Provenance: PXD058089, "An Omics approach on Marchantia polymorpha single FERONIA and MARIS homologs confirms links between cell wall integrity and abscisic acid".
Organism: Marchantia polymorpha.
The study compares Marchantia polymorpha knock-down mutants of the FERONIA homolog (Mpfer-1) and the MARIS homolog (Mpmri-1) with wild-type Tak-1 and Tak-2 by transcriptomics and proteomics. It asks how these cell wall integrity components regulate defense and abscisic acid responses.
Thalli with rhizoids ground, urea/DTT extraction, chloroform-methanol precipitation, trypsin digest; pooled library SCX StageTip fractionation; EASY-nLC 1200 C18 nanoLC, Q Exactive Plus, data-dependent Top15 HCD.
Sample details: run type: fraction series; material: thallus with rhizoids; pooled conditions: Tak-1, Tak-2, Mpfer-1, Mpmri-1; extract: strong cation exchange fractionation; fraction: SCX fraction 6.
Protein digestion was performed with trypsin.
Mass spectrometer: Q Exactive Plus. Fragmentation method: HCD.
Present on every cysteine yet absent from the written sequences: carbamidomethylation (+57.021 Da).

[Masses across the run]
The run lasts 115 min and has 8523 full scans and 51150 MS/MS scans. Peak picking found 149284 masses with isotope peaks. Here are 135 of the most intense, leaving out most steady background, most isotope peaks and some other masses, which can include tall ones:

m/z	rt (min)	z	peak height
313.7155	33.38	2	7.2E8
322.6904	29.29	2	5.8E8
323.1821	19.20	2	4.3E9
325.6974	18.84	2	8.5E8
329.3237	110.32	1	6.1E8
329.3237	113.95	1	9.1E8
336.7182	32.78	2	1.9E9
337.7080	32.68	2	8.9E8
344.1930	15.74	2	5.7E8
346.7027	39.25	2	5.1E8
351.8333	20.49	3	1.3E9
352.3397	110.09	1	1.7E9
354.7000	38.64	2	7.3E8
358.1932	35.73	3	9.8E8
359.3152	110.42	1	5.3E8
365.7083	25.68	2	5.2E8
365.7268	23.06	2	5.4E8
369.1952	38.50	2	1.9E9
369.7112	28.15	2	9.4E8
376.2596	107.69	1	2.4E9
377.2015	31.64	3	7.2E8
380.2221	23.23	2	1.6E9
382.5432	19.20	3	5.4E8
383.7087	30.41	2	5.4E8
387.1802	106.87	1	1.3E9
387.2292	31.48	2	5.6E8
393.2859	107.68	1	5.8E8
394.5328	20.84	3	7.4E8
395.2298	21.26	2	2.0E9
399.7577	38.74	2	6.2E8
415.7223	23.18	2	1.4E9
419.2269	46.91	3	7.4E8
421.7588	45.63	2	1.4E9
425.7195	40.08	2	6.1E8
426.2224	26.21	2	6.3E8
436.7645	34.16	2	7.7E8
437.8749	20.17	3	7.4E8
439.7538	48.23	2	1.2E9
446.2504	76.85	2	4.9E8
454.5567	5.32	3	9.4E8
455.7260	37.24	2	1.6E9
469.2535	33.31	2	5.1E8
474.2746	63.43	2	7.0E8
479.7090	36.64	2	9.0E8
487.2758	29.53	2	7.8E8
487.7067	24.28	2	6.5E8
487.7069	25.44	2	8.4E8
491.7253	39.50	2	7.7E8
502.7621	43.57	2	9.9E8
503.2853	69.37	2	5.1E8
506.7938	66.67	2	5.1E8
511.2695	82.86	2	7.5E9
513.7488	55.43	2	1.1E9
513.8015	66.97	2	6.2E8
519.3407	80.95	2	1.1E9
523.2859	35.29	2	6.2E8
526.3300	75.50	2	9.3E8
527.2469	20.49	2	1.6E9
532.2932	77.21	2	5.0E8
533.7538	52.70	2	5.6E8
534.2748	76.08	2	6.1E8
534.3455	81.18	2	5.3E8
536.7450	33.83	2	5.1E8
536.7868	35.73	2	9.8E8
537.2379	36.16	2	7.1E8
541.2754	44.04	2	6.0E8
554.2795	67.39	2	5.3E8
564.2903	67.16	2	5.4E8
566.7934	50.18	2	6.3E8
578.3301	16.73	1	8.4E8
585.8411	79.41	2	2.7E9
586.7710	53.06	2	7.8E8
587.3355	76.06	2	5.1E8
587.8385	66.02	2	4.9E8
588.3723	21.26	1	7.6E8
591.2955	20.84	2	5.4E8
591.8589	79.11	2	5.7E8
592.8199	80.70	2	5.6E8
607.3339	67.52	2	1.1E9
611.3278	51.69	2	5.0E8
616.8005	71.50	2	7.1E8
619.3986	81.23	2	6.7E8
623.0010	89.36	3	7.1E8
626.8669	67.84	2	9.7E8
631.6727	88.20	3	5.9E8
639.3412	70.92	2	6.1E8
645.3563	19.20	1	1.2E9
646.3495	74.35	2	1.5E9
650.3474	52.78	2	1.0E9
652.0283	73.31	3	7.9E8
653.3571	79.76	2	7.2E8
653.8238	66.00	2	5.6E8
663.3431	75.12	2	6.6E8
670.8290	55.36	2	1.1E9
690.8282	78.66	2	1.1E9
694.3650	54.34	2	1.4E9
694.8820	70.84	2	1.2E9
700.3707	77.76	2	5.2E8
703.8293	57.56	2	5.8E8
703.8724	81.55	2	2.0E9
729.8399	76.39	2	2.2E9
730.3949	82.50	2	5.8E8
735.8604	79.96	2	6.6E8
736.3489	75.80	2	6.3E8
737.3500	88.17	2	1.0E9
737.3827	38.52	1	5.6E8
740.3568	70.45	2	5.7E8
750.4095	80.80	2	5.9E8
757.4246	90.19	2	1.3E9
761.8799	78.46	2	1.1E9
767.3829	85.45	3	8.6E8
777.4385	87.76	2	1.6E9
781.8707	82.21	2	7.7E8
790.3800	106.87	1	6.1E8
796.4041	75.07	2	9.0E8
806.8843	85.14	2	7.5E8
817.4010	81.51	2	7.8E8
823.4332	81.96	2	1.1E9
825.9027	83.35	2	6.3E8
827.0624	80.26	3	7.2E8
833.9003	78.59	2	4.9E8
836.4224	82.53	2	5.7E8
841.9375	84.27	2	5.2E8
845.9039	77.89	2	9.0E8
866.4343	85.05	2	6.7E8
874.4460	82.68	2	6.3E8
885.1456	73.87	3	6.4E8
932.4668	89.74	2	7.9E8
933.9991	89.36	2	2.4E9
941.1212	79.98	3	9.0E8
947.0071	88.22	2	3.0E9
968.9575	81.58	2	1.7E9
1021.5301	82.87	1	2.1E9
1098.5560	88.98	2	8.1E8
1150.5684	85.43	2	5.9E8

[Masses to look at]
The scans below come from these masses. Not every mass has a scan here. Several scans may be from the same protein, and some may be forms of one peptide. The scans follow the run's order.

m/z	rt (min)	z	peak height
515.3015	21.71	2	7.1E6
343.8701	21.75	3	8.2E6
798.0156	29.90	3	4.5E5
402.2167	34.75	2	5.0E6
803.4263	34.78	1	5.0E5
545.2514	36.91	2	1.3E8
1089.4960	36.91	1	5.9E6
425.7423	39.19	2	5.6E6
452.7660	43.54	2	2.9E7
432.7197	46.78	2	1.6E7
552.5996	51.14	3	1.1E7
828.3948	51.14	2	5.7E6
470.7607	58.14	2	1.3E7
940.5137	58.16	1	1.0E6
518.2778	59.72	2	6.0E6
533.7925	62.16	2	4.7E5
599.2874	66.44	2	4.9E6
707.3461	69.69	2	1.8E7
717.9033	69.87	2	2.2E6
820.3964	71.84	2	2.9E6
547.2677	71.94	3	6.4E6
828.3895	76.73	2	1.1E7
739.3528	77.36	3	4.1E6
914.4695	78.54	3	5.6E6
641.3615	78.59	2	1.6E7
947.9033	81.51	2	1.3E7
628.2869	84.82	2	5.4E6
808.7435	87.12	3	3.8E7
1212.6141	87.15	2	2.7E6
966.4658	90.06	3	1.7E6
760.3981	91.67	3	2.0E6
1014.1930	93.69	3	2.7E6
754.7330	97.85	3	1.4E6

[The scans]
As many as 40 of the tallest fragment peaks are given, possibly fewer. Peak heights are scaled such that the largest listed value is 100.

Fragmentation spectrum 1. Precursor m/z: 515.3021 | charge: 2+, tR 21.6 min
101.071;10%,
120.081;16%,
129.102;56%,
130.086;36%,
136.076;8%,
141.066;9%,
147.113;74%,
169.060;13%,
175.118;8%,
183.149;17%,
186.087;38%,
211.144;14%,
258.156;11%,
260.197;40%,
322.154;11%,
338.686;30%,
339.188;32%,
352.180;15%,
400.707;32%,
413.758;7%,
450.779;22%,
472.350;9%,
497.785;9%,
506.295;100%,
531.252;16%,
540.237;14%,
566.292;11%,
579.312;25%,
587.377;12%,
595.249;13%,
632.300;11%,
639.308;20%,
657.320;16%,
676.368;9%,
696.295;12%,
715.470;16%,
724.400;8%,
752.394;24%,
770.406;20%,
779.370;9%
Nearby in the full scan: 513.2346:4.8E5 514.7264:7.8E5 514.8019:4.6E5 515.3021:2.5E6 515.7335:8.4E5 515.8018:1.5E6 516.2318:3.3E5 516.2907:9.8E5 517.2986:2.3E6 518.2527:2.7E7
Leading candidate: EGQKDVILK [0.99]
Protein: Enoyl reductase (ER) domain-containing protein (Mp_1g20080, A0AAF6AS50)
What each peak is: imm Q 101.071 | y1-18 129.102 | y1-17 130.086 | y1 147.113 | b2-18 169.060 | internal GQ 186.087 | y2 260.197 | y7-17^2 413.758 | y8^2 450.779 | y4 472.350 | parent-18^2 506.295 | b5-18 540.237 | y5 587.377 | b6-18 639.308 | b6 657.320 | y6 715.470 | b7-18 752.394 | b7 770.406

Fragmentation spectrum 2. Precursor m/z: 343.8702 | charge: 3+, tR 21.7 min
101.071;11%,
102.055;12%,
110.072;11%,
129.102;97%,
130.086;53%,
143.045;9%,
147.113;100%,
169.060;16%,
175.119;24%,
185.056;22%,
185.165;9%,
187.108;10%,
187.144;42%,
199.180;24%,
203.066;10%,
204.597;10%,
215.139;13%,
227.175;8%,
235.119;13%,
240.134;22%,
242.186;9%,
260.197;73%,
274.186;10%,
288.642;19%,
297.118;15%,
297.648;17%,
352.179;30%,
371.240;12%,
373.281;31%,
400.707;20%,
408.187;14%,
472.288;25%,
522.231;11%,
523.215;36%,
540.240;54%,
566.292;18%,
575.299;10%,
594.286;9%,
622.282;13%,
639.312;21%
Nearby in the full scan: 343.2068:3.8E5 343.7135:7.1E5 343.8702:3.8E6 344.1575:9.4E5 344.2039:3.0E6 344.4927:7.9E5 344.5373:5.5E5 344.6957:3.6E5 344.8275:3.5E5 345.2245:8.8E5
Leading candidate: EGQKDVILK [0.90]
Protein: Enoyl reductase (ER) domain-containing protein (Mp_1g20080, A0AAF6AS50)
What each peak is: imm Q 101.071 | a1 102.055 | y1-18 129.102 | y1-17 130.086 | y1 147.113 | b2-18 169.060 | y3^2 187.144 | internal IL-28 199.180 | internal IL 227.175 | y2-18 242.186 | y2 260.197 | b3-18 297.118 | y3 373.281 | b5-18 540.240 | b6-18 639.312

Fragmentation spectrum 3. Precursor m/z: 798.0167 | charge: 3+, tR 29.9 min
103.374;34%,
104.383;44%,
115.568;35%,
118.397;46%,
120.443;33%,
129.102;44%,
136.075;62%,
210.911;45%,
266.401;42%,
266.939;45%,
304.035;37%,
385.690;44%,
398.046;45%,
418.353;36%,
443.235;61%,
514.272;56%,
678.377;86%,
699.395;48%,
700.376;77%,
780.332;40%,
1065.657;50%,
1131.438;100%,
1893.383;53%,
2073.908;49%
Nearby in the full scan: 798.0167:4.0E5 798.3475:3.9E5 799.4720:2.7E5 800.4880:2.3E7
Leading candidate: unknown

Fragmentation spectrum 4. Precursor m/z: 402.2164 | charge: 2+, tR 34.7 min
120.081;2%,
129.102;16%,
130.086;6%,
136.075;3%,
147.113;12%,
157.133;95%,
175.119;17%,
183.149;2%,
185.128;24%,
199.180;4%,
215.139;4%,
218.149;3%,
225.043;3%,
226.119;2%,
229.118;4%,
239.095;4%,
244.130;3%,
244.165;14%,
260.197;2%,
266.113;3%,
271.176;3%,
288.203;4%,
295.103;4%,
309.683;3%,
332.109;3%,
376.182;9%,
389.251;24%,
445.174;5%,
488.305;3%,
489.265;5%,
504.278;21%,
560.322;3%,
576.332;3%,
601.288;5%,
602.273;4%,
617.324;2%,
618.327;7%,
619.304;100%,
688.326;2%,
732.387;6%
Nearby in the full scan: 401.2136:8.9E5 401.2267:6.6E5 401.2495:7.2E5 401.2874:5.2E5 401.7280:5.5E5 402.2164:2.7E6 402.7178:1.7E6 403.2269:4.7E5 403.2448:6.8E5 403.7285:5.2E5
Leading candidate: ALDDTLR [0.99]
Protein: 3-dehydroquinate synthase (AXG93_4324s1570, A0A176W020)
What each peak is: a2 157.133 | y1 175.119 | b2 185.128 | internal TL 215.139 | internal LD 229.118 | y4-17^2 244.130 | y2-17 271.176 | y2 288.203 | internal DDT 332.109 | y3 389.251 | y4 504.278 | y5-18 601.288 | y5-17 602.273 | y5 619.304 | y6 732.387

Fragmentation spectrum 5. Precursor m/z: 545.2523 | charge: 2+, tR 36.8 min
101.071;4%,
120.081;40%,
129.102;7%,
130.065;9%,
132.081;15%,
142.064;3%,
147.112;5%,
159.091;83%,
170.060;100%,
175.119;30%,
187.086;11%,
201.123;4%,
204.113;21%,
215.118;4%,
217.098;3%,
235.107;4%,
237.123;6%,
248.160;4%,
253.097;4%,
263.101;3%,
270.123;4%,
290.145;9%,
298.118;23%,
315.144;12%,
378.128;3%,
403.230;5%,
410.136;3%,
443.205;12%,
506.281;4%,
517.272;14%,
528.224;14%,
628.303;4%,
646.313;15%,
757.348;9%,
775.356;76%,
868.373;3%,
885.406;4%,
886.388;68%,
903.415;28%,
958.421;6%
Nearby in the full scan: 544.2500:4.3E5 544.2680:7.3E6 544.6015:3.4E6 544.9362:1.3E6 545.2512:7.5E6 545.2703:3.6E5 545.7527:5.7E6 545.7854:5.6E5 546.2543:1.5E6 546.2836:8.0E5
Leading candidate: WQEENIDR [0.99]
Protein: 3-dehydroquinate synthase (AXG93_4324s1570, A0A176W020)
What each peak is: imm Q 101.071 | imm W 159.091 | y1 175.119 | y2 290.145 | b2-17 298.118 | b2 315.144 | y3 403.230 | y7-18^2 443.205 | y4 517.272 | y5-18 628.303 | y5 646.313 | y6-18 757.348 | y6 775.356 | y7-18 885.406 | y7-17 886.388 | y7 903.415

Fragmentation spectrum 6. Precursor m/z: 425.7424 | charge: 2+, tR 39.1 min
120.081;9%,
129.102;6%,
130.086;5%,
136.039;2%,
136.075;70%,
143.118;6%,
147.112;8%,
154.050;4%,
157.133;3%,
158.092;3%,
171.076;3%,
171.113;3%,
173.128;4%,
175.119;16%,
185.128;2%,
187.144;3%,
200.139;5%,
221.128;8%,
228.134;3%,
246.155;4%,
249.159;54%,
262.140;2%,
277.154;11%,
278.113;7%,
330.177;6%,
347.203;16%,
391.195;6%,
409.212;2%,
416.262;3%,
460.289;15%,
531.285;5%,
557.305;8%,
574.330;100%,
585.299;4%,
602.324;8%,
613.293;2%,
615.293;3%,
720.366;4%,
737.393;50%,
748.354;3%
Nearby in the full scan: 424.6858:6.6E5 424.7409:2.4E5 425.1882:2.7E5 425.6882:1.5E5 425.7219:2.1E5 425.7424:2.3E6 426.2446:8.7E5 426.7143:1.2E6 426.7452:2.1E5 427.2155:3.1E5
Leading candidate: IYNITAR [0.99]
Protein: 3-dehydroquinate synthase (AXG93_4324s1570, A0A176W020)
What each peak is: imm Y 136.075 | y1-17 158.092 | y1 175.119 | internal NI-28 200.139 | internal NI 228.134 | y2 246.155 | a2 249.159 | b2 277.154 | internal YN 278.113 | y3-17 330.177 | y3 347.203 | b3 391.195 | y4 460.289 | y5-17 557.305 | y5 574.330 | y6-17 720.366 | y6 737.393

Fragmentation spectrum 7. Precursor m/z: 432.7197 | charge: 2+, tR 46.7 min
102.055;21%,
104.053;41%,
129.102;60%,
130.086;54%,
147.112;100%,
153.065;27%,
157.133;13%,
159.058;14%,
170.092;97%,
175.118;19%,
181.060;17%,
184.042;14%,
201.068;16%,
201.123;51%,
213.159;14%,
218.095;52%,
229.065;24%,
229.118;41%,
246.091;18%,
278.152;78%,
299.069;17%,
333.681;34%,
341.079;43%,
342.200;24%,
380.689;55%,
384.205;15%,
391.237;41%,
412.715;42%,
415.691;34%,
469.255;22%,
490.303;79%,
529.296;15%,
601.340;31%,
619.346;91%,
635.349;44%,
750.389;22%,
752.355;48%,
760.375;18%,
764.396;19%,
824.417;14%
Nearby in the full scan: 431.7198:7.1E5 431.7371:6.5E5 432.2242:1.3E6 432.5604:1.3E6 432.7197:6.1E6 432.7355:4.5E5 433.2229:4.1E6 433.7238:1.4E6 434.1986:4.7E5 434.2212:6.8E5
Leading candidate: NMEVLMK [0.99]
Protein: 3-dehydroquinate synthase (AXG93_4324s1570, A0A176W020)
What each peak is: imm E 102.055 | imm M 104.053 | y1-18 129.102 | y1-17 130.086 | y1 147.112 | internal EV-28 201.123 | internal VL 213.159 | a2 218.095 | b2-17 229.065 | internal EV 229.118 | b2 246.091 | y2 278.152 | internal EVL 342.200 | y3 391.237 | y4 490.303 | y5-18 601.340 | y5 619.346 | y6 750.389

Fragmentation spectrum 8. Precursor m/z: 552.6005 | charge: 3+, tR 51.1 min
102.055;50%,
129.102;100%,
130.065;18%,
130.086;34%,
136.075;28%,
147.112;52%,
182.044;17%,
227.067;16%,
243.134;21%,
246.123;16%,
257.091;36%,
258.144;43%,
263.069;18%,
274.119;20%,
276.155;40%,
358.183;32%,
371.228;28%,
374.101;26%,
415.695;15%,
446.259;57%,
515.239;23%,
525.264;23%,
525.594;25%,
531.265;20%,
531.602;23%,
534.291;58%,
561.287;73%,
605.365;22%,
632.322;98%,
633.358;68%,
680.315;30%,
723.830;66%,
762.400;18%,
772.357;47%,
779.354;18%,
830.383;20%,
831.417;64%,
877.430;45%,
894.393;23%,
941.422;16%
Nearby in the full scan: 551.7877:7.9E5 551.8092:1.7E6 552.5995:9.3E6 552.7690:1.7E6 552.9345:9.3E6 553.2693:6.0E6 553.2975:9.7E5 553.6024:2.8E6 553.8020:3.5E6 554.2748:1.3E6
Leading candidate: KLEYVEDM[Oxidation]ADGIEK [0.99]
Protein: Enoyl reductase (ER) domain-containing protein (Mp_1g20080, A0AAF6AS50)
What each peak is: imm E 102.055 | y1-18 129.102 | y1-17 130.086 | imm Y 136.075 | y1 147.112 | internal LE 243.134 | y2-18 258.144 | internal DM[Oxidation] 263.069 | y2 276.155 | b3 371.228 | y4 446.259 | parent-64^3 531.265 | parent-64^3 isotope 531.602 | b4 534.291 | y5 561.287 | a5 605.365 | y6 632.322 | b5 633.358 | b6 762.400 | y7 779.354 | y8-64 830.383 | b7 877.430 | y8 894.393

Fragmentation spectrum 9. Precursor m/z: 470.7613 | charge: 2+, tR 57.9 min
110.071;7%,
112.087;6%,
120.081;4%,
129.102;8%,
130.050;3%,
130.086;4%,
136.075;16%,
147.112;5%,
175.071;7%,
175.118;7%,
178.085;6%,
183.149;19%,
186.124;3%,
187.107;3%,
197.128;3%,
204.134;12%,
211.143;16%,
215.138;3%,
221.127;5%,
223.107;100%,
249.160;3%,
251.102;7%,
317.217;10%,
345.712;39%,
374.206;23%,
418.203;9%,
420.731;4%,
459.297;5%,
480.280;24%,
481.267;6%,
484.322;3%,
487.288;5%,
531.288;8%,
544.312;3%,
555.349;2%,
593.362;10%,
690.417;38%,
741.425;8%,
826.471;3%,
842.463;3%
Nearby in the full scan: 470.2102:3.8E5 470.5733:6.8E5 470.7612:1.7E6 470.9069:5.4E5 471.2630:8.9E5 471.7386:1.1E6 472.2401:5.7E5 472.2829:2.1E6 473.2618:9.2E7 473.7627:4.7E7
Leading candidate: SYPIYIGK [0.99]
Protein: 3-dehydroquinate synthase (AXG93_4324s1570, A0A176W020)
What each peak is: y1-18 129.102 | y1-17 130.086 | imm Y 136.075 | y1 147.112 | internal PI-28 183.149 | y2-18 186.124 | y2-17 187.107 | y2 204.134 | internal PI 211.143 | a2 223.107 | b2 251.102 | y3 317.217 | y6^2 345.712 | internal YPI 374.206 | y4 480.280 | internal PIYI 487.288 | internal PIYIG 544.312 | y5 593.362 | y6 690.417

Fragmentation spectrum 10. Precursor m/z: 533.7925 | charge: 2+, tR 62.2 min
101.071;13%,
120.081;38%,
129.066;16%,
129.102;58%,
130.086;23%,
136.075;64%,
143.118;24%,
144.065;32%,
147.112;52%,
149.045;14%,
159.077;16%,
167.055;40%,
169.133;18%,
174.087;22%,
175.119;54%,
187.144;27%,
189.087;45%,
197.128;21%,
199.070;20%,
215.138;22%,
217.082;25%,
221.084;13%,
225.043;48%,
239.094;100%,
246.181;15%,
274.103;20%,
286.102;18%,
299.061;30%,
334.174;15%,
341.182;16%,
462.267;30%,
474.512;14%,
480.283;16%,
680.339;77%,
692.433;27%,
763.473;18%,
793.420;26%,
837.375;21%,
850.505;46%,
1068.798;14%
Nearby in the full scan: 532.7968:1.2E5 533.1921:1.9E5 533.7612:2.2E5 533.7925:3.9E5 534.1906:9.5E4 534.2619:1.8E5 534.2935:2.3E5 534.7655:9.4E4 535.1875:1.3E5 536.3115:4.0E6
Leading candidate: DTSALVYAVK [0.99]
Protein: 3-dehydroquinate synthase (AXG93_4324s1570, A0A176W020)
What each peak is: y1-18 129.102 | y1-17 130.086 | imm Y 136.075 | y1 147.112 | a2 189.087 | b2-18 199.070 | b2 217.082 | y2 246.181 | b3-18 286.102 | internal VYA 334.174 | y4 480.283 | y6 692.433 | y7 763.473 | y8 850.505

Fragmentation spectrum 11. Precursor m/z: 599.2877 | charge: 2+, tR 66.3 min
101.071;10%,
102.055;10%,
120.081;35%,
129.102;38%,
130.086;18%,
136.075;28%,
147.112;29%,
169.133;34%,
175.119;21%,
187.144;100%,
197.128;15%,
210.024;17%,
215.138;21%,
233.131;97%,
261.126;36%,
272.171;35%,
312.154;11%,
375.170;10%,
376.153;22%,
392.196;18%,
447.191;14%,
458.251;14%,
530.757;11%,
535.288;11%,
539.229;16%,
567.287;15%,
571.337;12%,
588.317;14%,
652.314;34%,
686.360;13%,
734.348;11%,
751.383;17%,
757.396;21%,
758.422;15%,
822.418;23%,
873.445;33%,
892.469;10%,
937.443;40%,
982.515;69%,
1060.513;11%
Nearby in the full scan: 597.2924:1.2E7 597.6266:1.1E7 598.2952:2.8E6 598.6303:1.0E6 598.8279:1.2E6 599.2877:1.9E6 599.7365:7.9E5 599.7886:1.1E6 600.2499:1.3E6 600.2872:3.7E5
Leading candidate: M[Oxidation]LDAVLM[Oxidation]NMK [0.98]
Protein: Enoyl reductase (ER) domain-containing protein (Mp_1g20080, A0AAF6AS50)
What each peak is: y1-18 129.102 | y1-17 130.086 | y1 147.112 | b2-64 197.128 | a2 233.131 | b2 261.126 | b3-64 312.154 | y3-17 375.170 | b3 376.153 | y3 392.196 | b4 447.191 | y4 539.229 | parent-64^2 567.287 | y5-64 588.317 | y5 652.314 | y6-17 734.348 | y6 751.383 | y7-64 758.422 | y7 822.418 | y8-64 873.445 | y8 937.443

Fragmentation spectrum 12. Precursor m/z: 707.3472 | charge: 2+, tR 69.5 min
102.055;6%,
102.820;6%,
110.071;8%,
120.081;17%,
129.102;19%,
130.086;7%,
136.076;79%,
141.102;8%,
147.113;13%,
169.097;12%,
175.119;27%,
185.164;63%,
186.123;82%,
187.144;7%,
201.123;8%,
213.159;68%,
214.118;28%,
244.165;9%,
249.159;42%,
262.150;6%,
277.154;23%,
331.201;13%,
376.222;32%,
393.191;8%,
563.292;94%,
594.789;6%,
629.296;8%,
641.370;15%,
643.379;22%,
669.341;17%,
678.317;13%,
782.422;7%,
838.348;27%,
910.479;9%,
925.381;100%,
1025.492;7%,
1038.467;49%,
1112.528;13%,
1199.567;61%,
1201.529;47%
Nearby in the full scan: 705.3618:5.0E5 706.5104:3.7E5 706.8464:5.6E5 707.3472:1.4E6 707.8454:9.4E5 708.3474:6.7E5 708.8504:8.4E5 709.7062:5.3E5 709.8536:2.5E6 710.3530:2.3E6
Leading candidate: VLYLSCDPYQR [0.99]
Protein: Enoyl reductase (ER) domain-containing protein (Mp_1g20080, A0AAF6AS50)
What each peak is: imm Y 136.076 | y1 175.119 | a2 185.164 | internal LS 201.123 | b2 213.159 | internal LY-28 249.159 | internal LY 277.154 | b3 376.222 | y4 563.292 | y5 678.317 | y6 838.348 | y7 925.381 | y8 1038.467 | y9 1201.529

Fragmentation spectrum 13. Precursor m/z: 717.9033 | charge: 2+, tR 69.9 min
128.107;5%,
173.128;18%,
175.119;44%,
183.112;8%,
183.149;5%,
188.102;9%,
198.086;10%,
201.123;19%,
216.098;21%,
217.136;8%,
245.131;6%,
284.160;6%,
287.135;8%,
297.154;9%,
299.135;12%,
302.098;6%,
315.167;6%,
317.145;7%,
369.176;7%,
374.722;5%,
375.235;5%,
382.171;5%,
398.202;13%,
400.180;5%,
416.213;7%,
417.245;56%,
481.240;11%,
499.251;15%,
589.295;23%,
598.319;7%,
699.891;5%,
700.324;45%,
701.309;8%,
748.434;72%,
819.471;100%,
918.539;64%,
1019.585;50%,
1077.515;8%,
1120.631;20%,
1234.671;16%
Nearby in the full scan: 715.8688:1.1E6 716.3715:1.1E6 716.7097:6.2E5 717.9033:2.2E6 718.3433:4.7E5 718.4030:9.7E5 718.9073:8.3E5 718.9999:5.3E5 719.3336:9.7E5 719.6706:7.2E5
Leading candidate: VTNTTVAPLYLSR [0.99]
Protein: 3-dehydroquinate synthase (AXG93_4324s1570, A0A176W020)
What each peak is: a2 173.128 | y1 175.119 | b2-18 183.112 | internal TN-28 188.102 | internal TN-18 198.086 | b2 201.123 | internal TN 216.098 | b3-18 297.154 | internal TNT-18 299.135 | b3 315.167 | internal TNT 317.145 | y6^2 374.722 | y3 375.235 | b4-18 398.202 | b4 416.213 | b5-18 499.251 | b6-18 598.319 | y6 748.434 | y7 819.471 | y8 918.539 | y9 1019.585 | y10 1120.631 | y11 1234.671

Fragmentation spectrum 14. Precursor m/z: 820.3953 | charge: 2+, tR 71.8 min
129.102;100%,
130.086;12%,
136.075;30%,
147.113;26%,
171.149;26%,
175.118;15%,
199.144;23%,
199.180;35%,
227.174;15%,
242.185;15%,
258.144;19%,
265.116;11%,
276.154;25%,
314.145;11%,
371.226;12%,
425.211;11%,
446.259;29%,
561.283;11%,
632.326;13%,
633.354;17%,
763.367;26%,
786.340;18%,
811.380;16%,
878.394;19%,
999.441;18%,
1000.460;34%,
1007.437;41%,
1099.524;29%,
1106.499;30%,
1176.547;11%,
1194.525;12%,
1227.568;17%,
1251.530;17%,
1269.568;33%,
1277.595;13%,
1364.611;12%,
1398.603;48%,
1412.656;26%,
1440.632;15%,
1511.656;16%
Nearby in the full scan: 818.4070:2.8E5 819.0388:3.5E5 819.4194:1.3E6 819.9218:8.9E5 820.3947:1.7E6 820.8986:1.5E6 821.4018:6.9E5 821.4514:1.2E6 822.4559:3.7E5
Against scan 8, the neutral mass is about 16.00 Da lighter. Recurring here: that scan's b3, b5, y1, y2, y4, y5 and y6. Shifted by that mass: scan 8's y7 to 763.367, y8 to 878.394.
Leading candidate: KLEYVEDMADGIEK [0.99]
Protein: Enoyl reductase (ER) domain-containing protein (Mp_1g20080, A0AAF6AS50)
What each peak is: y1-18 129.102 | y1-17 130.086 | imm Y 136.075 | y1 147.113 | b2 242.185 | y2-18 258.144 | y2 276.154 | b3 371.226 | y4 446.259 | y5 561.283 | y6 632.326 | b5 633.354 | y7 763.367 | parent-18^2 811.380 | y8 878.394 | y9 1007.437 | y10 1106.499 | b10-18 1176.547 | b10 1194.525 | y11 1269.568 | y12 1398.603

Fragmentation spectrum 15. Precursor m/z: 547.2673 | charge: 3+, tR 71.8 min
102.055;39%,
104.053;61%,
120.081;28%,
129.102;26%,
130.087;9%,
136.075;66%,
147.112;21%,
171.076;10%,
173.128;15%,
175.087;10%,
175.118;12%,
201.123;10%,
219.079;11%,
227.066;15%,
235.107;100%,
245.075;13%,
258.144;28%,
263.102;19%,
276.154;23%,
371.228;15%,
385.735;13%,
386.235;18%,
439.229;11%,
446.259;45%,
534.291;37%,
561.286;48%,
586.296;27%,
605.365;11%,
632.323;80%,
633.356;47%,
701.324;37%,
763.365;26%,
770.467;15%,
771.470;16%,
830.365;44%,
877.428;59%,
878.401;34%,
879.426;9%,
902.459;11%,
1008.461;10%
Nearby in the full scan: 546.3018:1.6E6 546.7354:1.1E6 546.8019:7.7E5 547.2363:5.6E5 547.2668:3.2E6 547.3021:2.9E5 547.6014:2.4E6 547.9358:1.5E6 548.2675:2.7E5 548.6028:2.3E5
Same neutral mass as scan 14, at another charge and at about the same time. Recurring here: scan 14's b3, b5, y1, y2, y4, y5, y6 and y7.
Leading candidate: KLEYVEDMADGIEK [0.99]
Protein: Enoyl reductase (ER) domain-containing protein (Mp_1g20080, A0AAF6AS50)
What each peak is: imm E 102.055 | imm M 104.053 | y1-18 129.102 | y1-17 130.087 | imm Y 136.075 | y1 147.112 | internal ED-18 227.066 | internal ED 245.075 | y2-18 258.144 | y2 276.154 | b3 371.228 | y4 446.259 | b4 534.291 | y5 561.286 | a5 605.365 | y6 632.323 | b5 633.356 | y7 763.365 | b7 877.428 | b8 1008.461

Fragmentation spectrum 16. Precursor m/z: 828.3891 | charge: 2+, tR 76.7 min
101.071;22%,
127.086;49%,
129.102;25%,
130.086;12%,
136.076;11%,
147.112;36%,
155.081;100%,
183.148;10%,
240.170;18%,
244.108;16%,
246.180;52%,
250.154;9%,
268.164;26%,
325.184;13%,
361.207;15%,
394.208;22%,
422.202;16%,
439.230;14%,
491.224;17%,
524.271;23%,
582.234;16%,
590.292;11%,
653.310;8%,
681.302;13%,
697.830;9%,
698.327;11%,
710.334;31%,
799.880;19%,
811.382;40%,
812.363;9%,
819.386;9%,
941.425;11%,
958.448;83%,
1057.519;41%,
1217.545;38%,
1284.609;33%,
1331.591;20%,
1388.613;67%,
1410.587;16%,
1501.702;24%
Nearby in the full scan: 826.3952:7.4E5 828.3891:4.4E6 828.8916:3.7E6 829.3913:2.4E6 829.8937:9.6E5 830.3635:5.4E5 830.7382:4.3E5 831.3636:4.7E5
Leading candidate: GPLGNCVFTGEYDVK [0.99]
Protein: 3-dehydroquinate synthase (AXG93_4324s1570, A0A176W020)
What each peak is: a2 127.086 | y1-18 129.102 | y1-17 130.086 | imm Y 136.076 | y1 147.112 | b2 155.081 | a3 240.170 | y2 246.180 | b3-18 250.154 | b3 268.164 | b4 325.184 | y3 361.207 | b5-17 422.202 | b5 439.230 | y4 524.271 | b6-17 582.234 | y5 653.310 | b7-17 681.302 | b7 698.327 | y6 710.334 | y14^2 799.880 | y7 811.382 | parent-18^2 819.386 | y8-17 941.425 | y8 958.448 | y9 1057.519 | y10 1217.545 | y11 1331.591 | y12 1388.613 | b13 1410.587 | y13 1501.702

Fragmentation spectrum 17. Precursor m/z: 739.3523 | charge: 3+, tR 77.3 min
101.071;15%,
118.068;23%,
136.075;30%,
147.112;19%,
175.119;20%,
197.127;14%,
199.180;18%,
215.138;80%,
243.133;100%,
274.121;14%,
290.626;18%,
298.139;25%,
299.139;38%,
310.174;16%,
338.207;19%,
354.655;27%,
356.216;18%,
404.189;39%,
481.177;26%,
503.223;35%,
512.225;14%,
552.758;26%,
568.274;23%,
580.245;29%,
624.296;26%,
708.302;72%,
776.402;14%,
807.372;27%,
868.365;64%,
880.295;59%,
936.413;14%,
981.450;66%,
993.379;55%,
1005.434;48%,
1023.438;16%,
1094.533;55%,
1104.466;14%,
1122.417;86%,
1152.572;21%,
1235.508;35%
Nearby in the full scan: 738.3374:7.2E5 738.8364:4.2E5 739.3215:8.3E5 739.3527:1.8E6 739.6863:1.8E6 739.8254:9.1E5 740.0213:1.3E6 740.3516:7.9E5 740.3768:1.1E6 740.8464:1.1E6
Leading candidate: HGGN[Deamidated]NVQVESVILEDGEQYK [0.60]; else HGGNN[Deamidated]VQVESVILEDGEQYK [0.35]
These differ only in where the modification sits.
Protein: 3-dehydroquinate synthase (AXG93_4324s1570, A0A176W020)
What each peak is for the leading candidate: imm Q 101.071 | imm Y 136.075 | y1 147.112 | internal LE-28 215.138 | internal LE 243.133 | b6^2 290.626 | y2 310.174 | internal ILE-18 338.207 | b7^2 354.655 | internal ILE 356.216 | b8^2 404.189 | b5 481.177 | b10-18^2 503.223 | b10^2 512.225 | b11-18^2 552.758 | b6 580.245 | y5 624.296 | b7 708.302 | b8 807.372 | y7 868.365 | b9 936.413 | y8 981.450 | b10-18 1005.434 | b10 1023.438 | y9 1094.533

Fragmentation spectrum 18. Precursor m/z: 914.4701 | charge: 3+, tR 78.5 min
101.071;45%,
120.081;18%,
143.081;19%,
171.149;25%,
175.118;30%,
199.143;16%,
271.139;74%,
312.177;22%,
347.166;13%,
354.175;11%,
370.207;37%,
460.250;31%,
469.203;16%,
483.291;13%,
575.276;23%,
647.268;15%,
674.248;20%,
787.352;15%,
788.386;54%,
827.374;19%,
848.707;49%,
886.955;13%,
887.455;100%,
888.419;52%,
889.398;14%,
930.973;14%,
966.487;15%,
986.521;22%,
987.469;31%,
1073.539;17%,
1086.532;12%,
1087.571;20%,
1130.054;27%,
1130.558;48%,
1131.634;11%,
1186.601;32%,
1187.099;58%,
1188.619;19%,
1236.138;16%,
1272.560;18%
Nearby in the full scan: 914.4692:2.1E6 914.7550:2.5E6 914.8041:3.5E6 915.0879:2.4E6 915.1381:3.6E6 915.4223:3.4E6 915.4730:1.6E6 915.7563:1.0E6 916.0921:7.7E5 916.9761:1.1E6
Leading candidate: AAQVLNDVASPTKEETTVVNVDLGDR [0.99]
Protein: 3-dehydroquinate synthase (AXG93_4324s1570, A0A176W020)
What each peak is: imm Q 101.071 | b2 143.081 | internal VV-28 171.149 | y1 175.118 | internal VV 199.143 | b3 271.139 | y3 347.166 | b4 370.207 | y4 460.250 | b5 483.291 | y5 575.276 | y7 788.386 | y16^2 886.955 | y8 887.455 | y9 986.521 | y10 1087.571 | y21^2 1130.054 | y21^2 isotope 1130.558 | y22^2 1186.601 | y22^2 isotope 1187.099 | y11 1188.619 | y23^2 1236.138

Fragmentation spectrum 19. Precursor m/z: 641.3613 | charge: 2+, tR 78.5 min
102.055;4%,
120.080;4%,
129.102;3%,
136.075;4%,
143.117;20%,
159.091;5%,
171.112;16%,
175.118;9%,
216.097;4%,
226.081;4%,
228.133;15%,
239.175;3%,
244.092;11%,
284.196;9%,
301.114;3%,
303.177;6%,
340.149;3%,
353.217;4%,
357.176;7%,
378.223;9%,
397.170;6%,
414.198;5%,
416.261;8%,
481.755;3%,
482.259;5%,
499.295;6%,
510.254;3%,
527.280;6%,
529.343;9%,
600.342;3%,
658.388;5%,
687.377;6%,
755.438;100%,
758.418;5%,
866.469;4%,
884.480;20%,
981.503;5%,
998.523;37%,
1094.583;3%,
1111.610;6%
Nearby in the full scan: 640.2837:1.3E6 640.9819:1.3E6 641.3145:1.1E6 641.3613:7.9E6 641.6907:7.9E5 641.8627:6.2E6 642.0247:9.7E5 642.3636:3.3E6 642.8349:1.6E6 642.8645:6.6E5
Leading candidate: GLLNEPELLQR [0.99]
Protein: 3-dehydroquinate synthase (AXG93_4324s1570, A0A176W020)
What each peak is: imm E 102.055 | a2 143.117 | b2 171.112 | y1 175.118 | internal NE-28 216.097 | internal NE-18 226.081 | internal LN 228.133 | internal NE 244.092 | b3 284.196 | y2 303.177 | internal LNE 357.176 | y6^2 378.223 | y3 416.261 | b5-17 510.254 | b5 527.280 | y4 529.343 | y5 658.388 | y6 755.438 | y7 884.480 | y8-17 981.503 | y8 998.523 | y9-17 1094.583 | y9 1111.610

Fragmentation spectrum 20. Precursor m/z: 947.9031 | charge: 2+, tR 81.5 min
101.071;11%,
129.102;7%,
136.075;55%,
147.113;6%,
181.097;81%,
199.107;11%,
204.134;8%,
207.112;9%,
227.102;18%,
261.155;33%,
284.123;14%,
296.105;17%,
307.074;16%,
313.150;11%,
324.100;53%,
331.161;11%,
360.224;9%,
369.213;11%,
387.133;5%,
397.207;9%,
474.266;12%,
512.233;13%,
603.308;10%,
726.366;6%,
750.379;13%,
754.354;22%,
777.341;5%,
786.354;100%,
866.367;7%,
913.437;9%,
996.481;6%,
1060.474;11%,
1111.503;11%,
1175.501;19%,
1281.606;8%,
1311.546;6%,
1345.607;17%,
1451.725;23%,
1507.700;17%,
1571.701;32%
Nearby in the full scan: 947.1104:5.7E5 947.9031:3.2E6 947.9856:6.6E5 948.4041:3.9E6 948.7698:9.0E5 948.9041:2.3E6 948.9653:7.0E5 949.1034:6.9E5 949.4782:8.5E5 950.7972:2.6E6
Leading candidate: YCPEGIDM[Oxidation]YFENVGGK [0.99]
Protein: Enoyl reductase (ER) domain-containing protein (Mp_1g20080, A0AAF6AS50)
What each peak is: y1-18 129.102 | imm Y 136.075 | y1 147.113 | internal PE-28 199.107 | y2 204.134 | internal PE 227.102 | y3 261.155 | internal PEG 284.123 | a2 296.105 | b2 324.100 | y4 360.224 | internal CPE 387.133 | internal PEGI 397.207 | y5 474.266 | internal PEGID 512.233 | y6 603.308 | y7 750.379 | y14-64^2 754.354 | y14-18^2 777.341 | y14^2 786.354 | y15^2 866.367 | y8 913.437 | y9-64 996.481 | y9 1060.474 | y10-64 1111.503 | y10 1175.501 | y12-64 1281.606 | y12 1345.607 | y14-64 1507.700 | y14 1571.701

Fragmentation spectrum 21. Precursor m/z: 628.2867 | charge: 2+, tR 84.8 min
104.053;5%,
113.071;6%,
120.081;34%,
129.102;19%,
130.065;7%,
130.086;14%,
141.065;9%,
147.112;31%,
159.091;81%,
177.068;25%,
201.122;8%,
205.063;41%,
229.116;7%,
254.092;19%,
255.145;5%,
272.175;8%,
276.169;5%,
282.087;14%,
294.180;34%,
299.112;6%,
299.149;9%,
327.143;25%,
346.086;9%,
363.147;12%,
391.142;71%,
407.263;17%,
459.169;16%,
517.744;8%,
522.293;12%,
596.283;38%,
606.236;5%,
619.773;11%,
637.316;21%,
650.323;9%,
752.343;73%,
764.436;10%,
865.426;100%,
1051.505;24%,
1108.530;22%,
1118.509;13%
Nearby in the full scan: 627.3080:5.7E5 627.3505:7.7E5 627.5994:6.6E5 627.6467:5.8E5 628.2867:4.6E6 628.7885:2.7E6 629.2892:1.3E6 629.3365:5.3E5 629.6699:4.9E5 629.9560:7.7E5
Leading candidate: M[Oxidation]GWIDDDLFK [0.99]
Protein: 3-dehydroquinate synthase (AXG93_4324s1570, A0A176W020)
What each peak is: imm M 104.053 | imm F 120.081 | y1-18 129.102 | y1-17 130.086 | b2-64 141.065 | y1 147.112 | imm W 159.091 | a2 177.068 | internal ID-28 201.122 | b2 205.063 | internal ID 229.116 | y2-18 276.169 | y2 294.180 | b3-64 327.143 | internal DDD 346.086 | a3 363.147 | b3 391.142 | y3 407.263 | internal IDDD 459.169 | y8-17^2 517.744 | y4 522.293 | parent-64^2 596.283 | parent-17^2 619.773 | y5 637.316 | y6 752.343 | y7 865.426 | y8 1051.505 | y9 1108.530

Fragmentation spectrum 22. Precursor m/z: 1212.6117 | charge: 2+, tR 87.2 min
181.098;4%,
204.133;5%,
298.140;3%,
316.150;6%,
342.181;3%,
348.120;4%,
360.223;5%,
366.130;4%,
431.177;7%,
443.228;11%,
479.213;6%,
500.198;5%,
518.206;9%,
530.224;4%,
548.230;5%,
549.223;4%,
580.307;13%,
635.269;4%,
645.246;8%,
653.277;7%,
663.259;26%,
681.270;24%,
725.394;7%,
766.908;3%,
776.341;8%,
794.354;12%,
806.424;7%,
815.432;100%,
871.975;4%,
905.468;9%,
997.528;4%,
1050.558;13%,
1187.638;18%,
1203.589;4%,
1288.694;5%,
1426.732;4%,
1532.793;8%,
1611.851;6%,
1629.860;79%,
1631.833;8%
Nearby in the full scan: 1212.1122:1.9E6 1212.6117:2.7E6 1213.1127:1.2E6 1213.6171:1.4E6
Leading candidate: DSLDSYIPPFTPGKPLDGYGVGK picked at isotope +1 [0.99]
Protein: Enoyl reductase (ER) domain-containing protein (Mp_1g20080, A0AAF6AS50)
What each peak is: y2 204.133 | b3-18 298.140 | b3 316.150 | internal PPF 342.181 | internal DSY-18 348.120 | y4 360.223 | internal DSY 366.130 | b4 431.177 | internal PPFT 443.228 | internal LDSY 479.213 | b5-18 500.198 | b5 518.206 | y6 580.307 | a6 653.277 | b6-18 663.259 | b6 681.270 | y15^2 766.908 | b7-18 776.341 | b7 794.354 | y16-18^2 806.424 | y16^2 815.432 | y17^2 871.975 | y9 905.468 | y12 1187.638 | parent-17^2 1203.589 | y13 1288.694 | y15 1532.793 | y16-18 1611.851 | y16 1629.860

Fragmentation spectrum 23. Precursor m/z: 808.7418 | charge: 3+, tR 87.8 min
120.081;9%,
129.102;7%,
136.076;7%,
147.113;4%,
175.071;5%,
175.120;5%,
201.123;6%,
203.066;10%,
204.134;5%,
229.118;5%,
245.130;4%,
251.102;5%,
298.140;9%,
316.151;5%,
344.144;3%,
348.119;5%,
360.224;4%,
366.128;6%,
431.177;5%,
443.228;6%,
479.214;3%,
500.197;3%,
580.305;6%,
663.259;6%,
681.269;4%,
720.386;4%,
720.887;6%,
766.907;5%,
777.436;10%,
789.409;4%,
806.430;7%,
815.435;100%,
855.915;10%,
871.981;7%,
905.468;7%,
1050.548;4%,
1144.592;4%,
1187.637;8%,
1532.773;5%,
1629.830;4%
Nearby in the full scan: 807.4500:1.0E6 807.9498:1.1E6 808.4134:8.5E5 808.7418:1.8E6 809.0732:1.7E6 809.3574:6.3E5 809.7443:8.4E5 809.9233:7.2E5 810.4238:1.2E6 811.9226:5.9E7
Leading candidate: DSLDSYIPPFTPGKPLDGYGVGK picked at isotope +1 [0.99]
Protein: Enoyl reductase (ER) domain-containing protein (Mp_1g20080, A0AAF6AS50)
What each peak is: imm F 120.081 | y1-18 129.102 | imm Y 136.076 | y1 147.113 | a2 175.071 | internal SL 201.123 | b2 203.066 | y2 204.134 | internal LD 229.118 | internal PF 245.130 | internal SY 251.102 | b3-18 298.140 | b3 316.151 | internal DSY-18 348.119 | y4 360.224 | internal DSY 366.128 | b4 431.177 | internal PPFT 443.228 | internal LDSY 479.214 | b5-18 500.197 | y6 580.305 | b6-18 663.259 | b6 681.269 | y15^2 766.907 | y16-18^2 806.430 | y16^2 815.435 | y17^2 871.981 | y9 905.468 | y12 1187.637

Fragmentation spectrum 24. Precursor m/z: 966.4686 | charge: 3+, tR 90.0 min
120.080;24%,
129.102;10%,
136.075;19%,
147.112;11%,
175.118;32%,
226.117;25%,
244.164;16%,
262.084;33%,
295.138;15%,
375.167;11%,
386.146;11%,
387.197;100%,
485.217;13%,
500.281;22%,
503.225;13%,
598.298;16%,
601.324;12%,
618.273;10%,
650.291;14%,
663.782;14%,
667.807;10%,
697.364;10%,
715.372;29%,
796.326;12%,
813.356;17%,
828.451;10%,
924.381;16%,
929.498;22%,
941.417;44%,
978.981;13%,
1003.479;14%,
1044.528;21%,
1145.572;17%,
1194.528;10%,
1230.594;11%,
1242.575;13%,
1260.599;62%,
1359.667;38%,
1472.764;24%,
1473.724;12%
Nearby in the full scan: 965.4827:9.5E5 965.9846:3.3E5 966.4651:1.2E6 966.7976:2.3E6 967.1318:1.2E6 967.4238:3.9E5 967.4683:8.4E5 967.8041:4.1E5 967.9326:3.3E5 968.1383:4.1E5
Leading candidate: NM[Oxidation]IGAFYQPQCVLVDTDTLNTLPDR [0.99]
Protein: 3-dehydroquinate synthase (AXG93_4324s1570, A0A176W020)
What each peak is: imm F 120.080 | imm Y 136.075 | y1 175.118 | internal QP 226.117 | b2 262.084 | b3 375.167 | internal PQC 386.146 | y3 387.197 | b5-18 485.217 | y4 500.281 | b5 503.225 | internal PQCVL 598.298 | y5 601.324 | b6 650.291 | y6-18 697.364 | y6 715.372 | b7-17 796.326 | b7 813.356 | y7 828.451 | b8-17 924.381 | y8 929.498 | b8 941.417 | y17^2 978.981 | y9 1044.528 | y10 1145.572 | y11-18 1242.575 | y11 1260.599 | y12 1359.667 | y13 1472.764

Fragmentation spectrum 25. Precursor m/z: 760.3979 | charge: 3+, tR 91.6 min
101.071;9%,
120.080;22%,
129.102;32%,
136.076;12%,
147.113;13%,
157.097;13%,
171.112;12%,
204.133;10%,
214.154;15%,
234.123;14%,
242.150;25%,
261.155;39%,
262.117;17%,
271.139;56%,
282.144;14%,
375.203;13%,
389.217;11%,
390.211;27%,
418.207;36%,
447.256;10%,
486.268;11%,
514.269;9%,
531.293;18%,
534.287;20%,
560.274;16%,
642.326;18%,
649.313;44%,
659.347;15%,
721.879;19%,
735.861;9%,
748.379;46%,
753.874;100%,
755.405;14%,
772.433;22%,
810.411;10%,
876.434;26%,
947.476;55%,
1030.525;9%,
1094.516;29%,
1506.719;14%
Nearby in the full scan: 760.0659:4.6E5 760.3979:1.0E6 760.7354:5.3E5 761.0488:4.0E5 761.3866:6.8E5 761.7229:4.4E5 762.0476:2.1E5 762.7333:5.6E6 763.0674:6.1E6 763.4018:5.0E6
Leading candidate: GVNFIQIPTTLM[Oxidation]AQVDSSVGGK picked at isotope +1 [0.99]
Protein: 3-dehydroquinate synthase (AXG93_4324s1570, A0A176W020)
What each peak is: imm Q 101.071 | imm F 120.080 | a2 129.102 | y1 147.113 | b2 157.097 | y2 204.133 | internal IQ-28 214.154 | internal NF-28 234.123 | internal IQ 242.150 | y3 261.155 | internal NF 262.117 | b3 271.139 | internal NFI 375.203 | internal FIQ 389.217 | a4 390.211 | b4 418.207 | y5 447.256 | b5-17 514.269 | b5 531.293 | y6 534.287 | internal PTTLM[Oxidation] 560.274 | b6-17 642.326 | y7 649.313 | b6 659.347 | y15-64^2 721.879 | y8 748.379 | y15^2 753.874 | b7-17 755.405 | b7 772.433 | y16^2 810.411 | y9 876.434 | y10 947.476 | y11 1094.516

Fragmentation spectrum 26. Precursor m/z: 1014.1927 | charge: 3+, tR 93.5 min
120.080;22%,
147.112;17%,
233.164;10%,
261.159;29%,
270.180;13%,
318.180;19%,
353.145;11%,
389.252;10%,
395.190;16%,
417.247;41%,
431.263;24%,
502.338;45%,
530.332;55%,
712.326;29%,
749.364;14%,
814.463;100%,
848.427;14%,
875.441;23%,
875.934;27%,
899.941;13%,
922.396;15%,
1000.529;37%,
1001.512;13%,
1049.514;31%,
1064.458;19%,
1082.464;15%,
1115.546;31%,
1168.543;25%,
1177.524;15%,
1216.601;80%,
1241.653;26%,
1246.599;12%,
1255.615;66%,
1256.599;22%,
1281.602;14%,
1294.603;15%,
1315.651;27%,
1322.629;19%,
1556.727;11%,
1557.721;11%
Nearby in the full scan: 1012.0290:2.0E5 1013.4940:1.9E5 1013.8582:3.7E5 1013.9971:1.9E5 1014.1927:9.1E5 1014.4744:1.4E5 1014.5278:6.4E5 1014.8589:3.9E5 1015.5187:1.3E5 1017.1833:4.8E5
Leading candidate: unidentified

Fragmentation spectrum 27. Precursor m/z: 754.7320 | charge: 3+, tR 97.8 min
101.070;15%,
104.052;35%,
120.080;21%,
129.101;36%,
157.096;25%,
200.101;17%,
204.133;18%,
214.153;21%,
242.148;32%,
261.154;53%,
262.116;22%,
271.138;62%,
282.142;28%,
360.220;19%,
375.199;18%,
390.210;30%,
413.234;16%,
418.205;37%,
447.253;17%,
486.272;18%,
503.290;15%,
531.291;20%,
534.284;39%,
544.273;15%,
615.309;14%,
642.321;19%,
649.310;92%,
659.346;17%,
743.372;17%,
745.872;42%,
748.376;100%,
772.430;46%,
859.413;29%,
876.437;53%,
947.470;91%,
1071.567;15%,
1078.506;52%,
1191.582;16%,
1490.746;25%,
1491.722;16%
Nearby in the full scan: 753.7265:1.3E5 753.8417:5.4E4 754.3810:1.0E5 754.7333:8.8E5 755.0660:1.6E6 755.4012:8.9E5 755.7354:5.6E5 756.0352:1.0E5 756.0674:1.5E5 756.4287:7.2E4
Leading candidate: GVNFIQIPTTLMAQVDSSVGGK [0.99]
Protein: 3-dehydroquinate synthase (AXG93_4324s1570, A0A176W020)
What each peak is: imm Q 101.070 | imm M 104.052 | imm F 120.080 | a2 129.101 | b2 157.096 | internal AQ 200.101 | y2 204.133 | internal IQ-28 214.153 | internal IQ 242.148 | y3 261.154 | internal NF 262.116 | b3 271.138 | y4 360.220 | internal NFI 375.199 | a4 390.210 | internal IPTT 413.234 | b4 418.205 | y5 447.253 | a5 503.290 | b5 531.291 | y6 534.284 | internal PTTLM 544.273 | internal PTTLMA 615.309 | b6-17 642.321 | y7 649.310 | b6 659.346 | y15^2 745.872 | y8 748.376 | b7 772.430 | y9-17 859.413 | y9 876.437 | y10 947.470 | b10 1071.567 | y11 1078.506 | y12 1191.582 | y15 1490.746

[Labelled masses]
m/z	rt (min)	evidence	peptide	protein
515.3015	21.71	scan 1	EGQKDVILK	Enoyl reductase (ER) domain-containing protein (A0AAF6AS50)
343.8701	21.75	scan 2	EGQKDVILK	Enoyl reductase (ER) domain-containing protein (A0AAF6AS50)
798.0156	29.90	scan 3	not assigned	-
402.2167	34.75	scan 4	ALDDTLR	3-dehydroquinate synthase (A0A176W020)
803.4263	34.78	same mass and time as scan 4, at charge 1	ALDDTLR	3-dehydroquinate synthase (A0A176W020)
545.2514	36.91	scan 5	WQEENIDR	3-dehydroquinate synthase (A0A176W020)
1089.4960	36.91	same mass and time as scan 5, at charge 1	WQEENIDR	3-dehydroquinate synthase (A0A176W020)
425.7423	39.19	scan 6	IYNITAR	3-dehydroquinate synthase (A0A176W020)
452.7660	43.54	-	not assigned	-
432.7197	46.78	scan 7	NMEVLMK	3-dehydroquinate synthase (A0A176W020)
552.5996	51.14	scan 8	KLEYVEDM[Oxidation]ADGIEK	Enoyl reductase (ER) domain-containing protein (A0AAF6AS50)
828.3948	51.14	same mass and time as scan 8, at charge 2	KLEYVEDM[Oxidation]ADGIEK	Enoyl reductase (ER) domain-containing protein (A0AAF6AS50)
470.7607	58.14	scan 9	SYPIYIGK	3-dehydroquinate synthase (A0A176W020)
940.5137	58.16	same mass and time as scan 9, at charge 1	SYPIYIGK	3-dehydroquinate synthase (A0A176W020)
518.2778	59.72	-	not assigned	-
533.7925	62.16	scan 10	DTSALVYAVK	3-dehydroquinate synthase (A0A176W020)
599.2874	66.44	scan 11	M[Oxidation]LDAVLM[Oxidation]NMK	Enoyl reductase (ER) domain-containing protein (A0AAF6AS50)
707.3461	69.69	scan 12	VLYLSCDPYQR	Enoyl reductase (ER) domain-containing protein (A0AAF6AS50)
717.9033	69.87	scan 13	VTNTTVAPLYLSR	3-dehydroquinate synthase (A0A176W020)
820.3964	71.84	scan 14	KLEYVEDMADGIEK	Enoyl reductase (ER) domain-containing protein (A0AAF6AS50)
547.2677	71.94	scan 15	KLEYVEDMADGIEK	Enoyl reductase (ER) domain-containing protein (A0AAF6AS50)
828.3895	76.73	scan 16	GPLGNCVFTGEYDVK	3-dehydroquinate synthase (A0A176W020)
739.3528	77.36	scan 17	HGGN[Deamidated]NVQVESVILEDGEQYK (site uncertain)	3-dehydroquinate synthase (A0A176W020)
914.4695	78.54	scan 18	AAQVLNDVASPTKEETTVVNVDLGDR	3-dehydroquinate synthase (A0A176W020)
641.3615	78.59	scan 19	GLLNEPELLQR	3-dehydroquinate synthase (A0A176W020)
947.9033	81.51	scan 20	YCPEGIDM[Oxidation]YFENVGGK	Enoyl reductase (ER) domain-containing protein (A0AAF6AS50)
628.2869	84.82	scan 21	M[Oxidation]GWIDDDLFK	3-dehydroquinate synthase (A0A176W020)
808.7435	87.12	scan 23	DSLDSYIPPFTPGKPLDGYGVGK picked at isotope +1	Enoyl reductase (ER) domain-containing protein (A0AAF6AS50)
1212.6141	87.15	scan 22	DSLDSYIPPFTPGKPLDGYGVGK picked at isotope +1	Enoyl reductase (ER) domain-containing protein (A0AAF6AS50)
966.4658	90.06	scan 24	NM[Oxidation]IGAFYQPQCVLVDTDTLNTLPDR	3-dehydroquinate synthase (A0A176W020)
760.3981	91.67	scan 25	GVNFIQIPTTLM[Oxidation]AQVDSSVGGK picked at isotope +1	3-dehydroquinate synthase (A0A176W020)
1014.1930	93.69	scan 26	not assigned	-
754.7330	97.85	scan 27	GVNFIQIPTTLMAQVDSSVGGK	3-dehydroquinate synthase (A0A176W020)

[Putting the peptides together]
- Scans 1, 2, 8, 11, 12, 14, 15, 20, 22 and 23: 6 peptides of Enoyl reductase (ER) domain-containing protein (Mp_1g20080, A0AAF6AS50). These scans cover residues 99-118, 123-145, 277-302 and 364-377 of its 401 residues.
- Scans 4, 5, 6, 7, 9, 10, 13, 16, 17, 18, 19, 21, 24, 25 and 27: 14 peptides of 3-dehydroquinate synthase (AXG93_4324s1570, A0A176W020). These scans cover residues 89-133, 143-155, 162-188, 226-247, 257-281, 304-311, 316-325, 387-396, 398-404 and 465-486 of its 491 residues.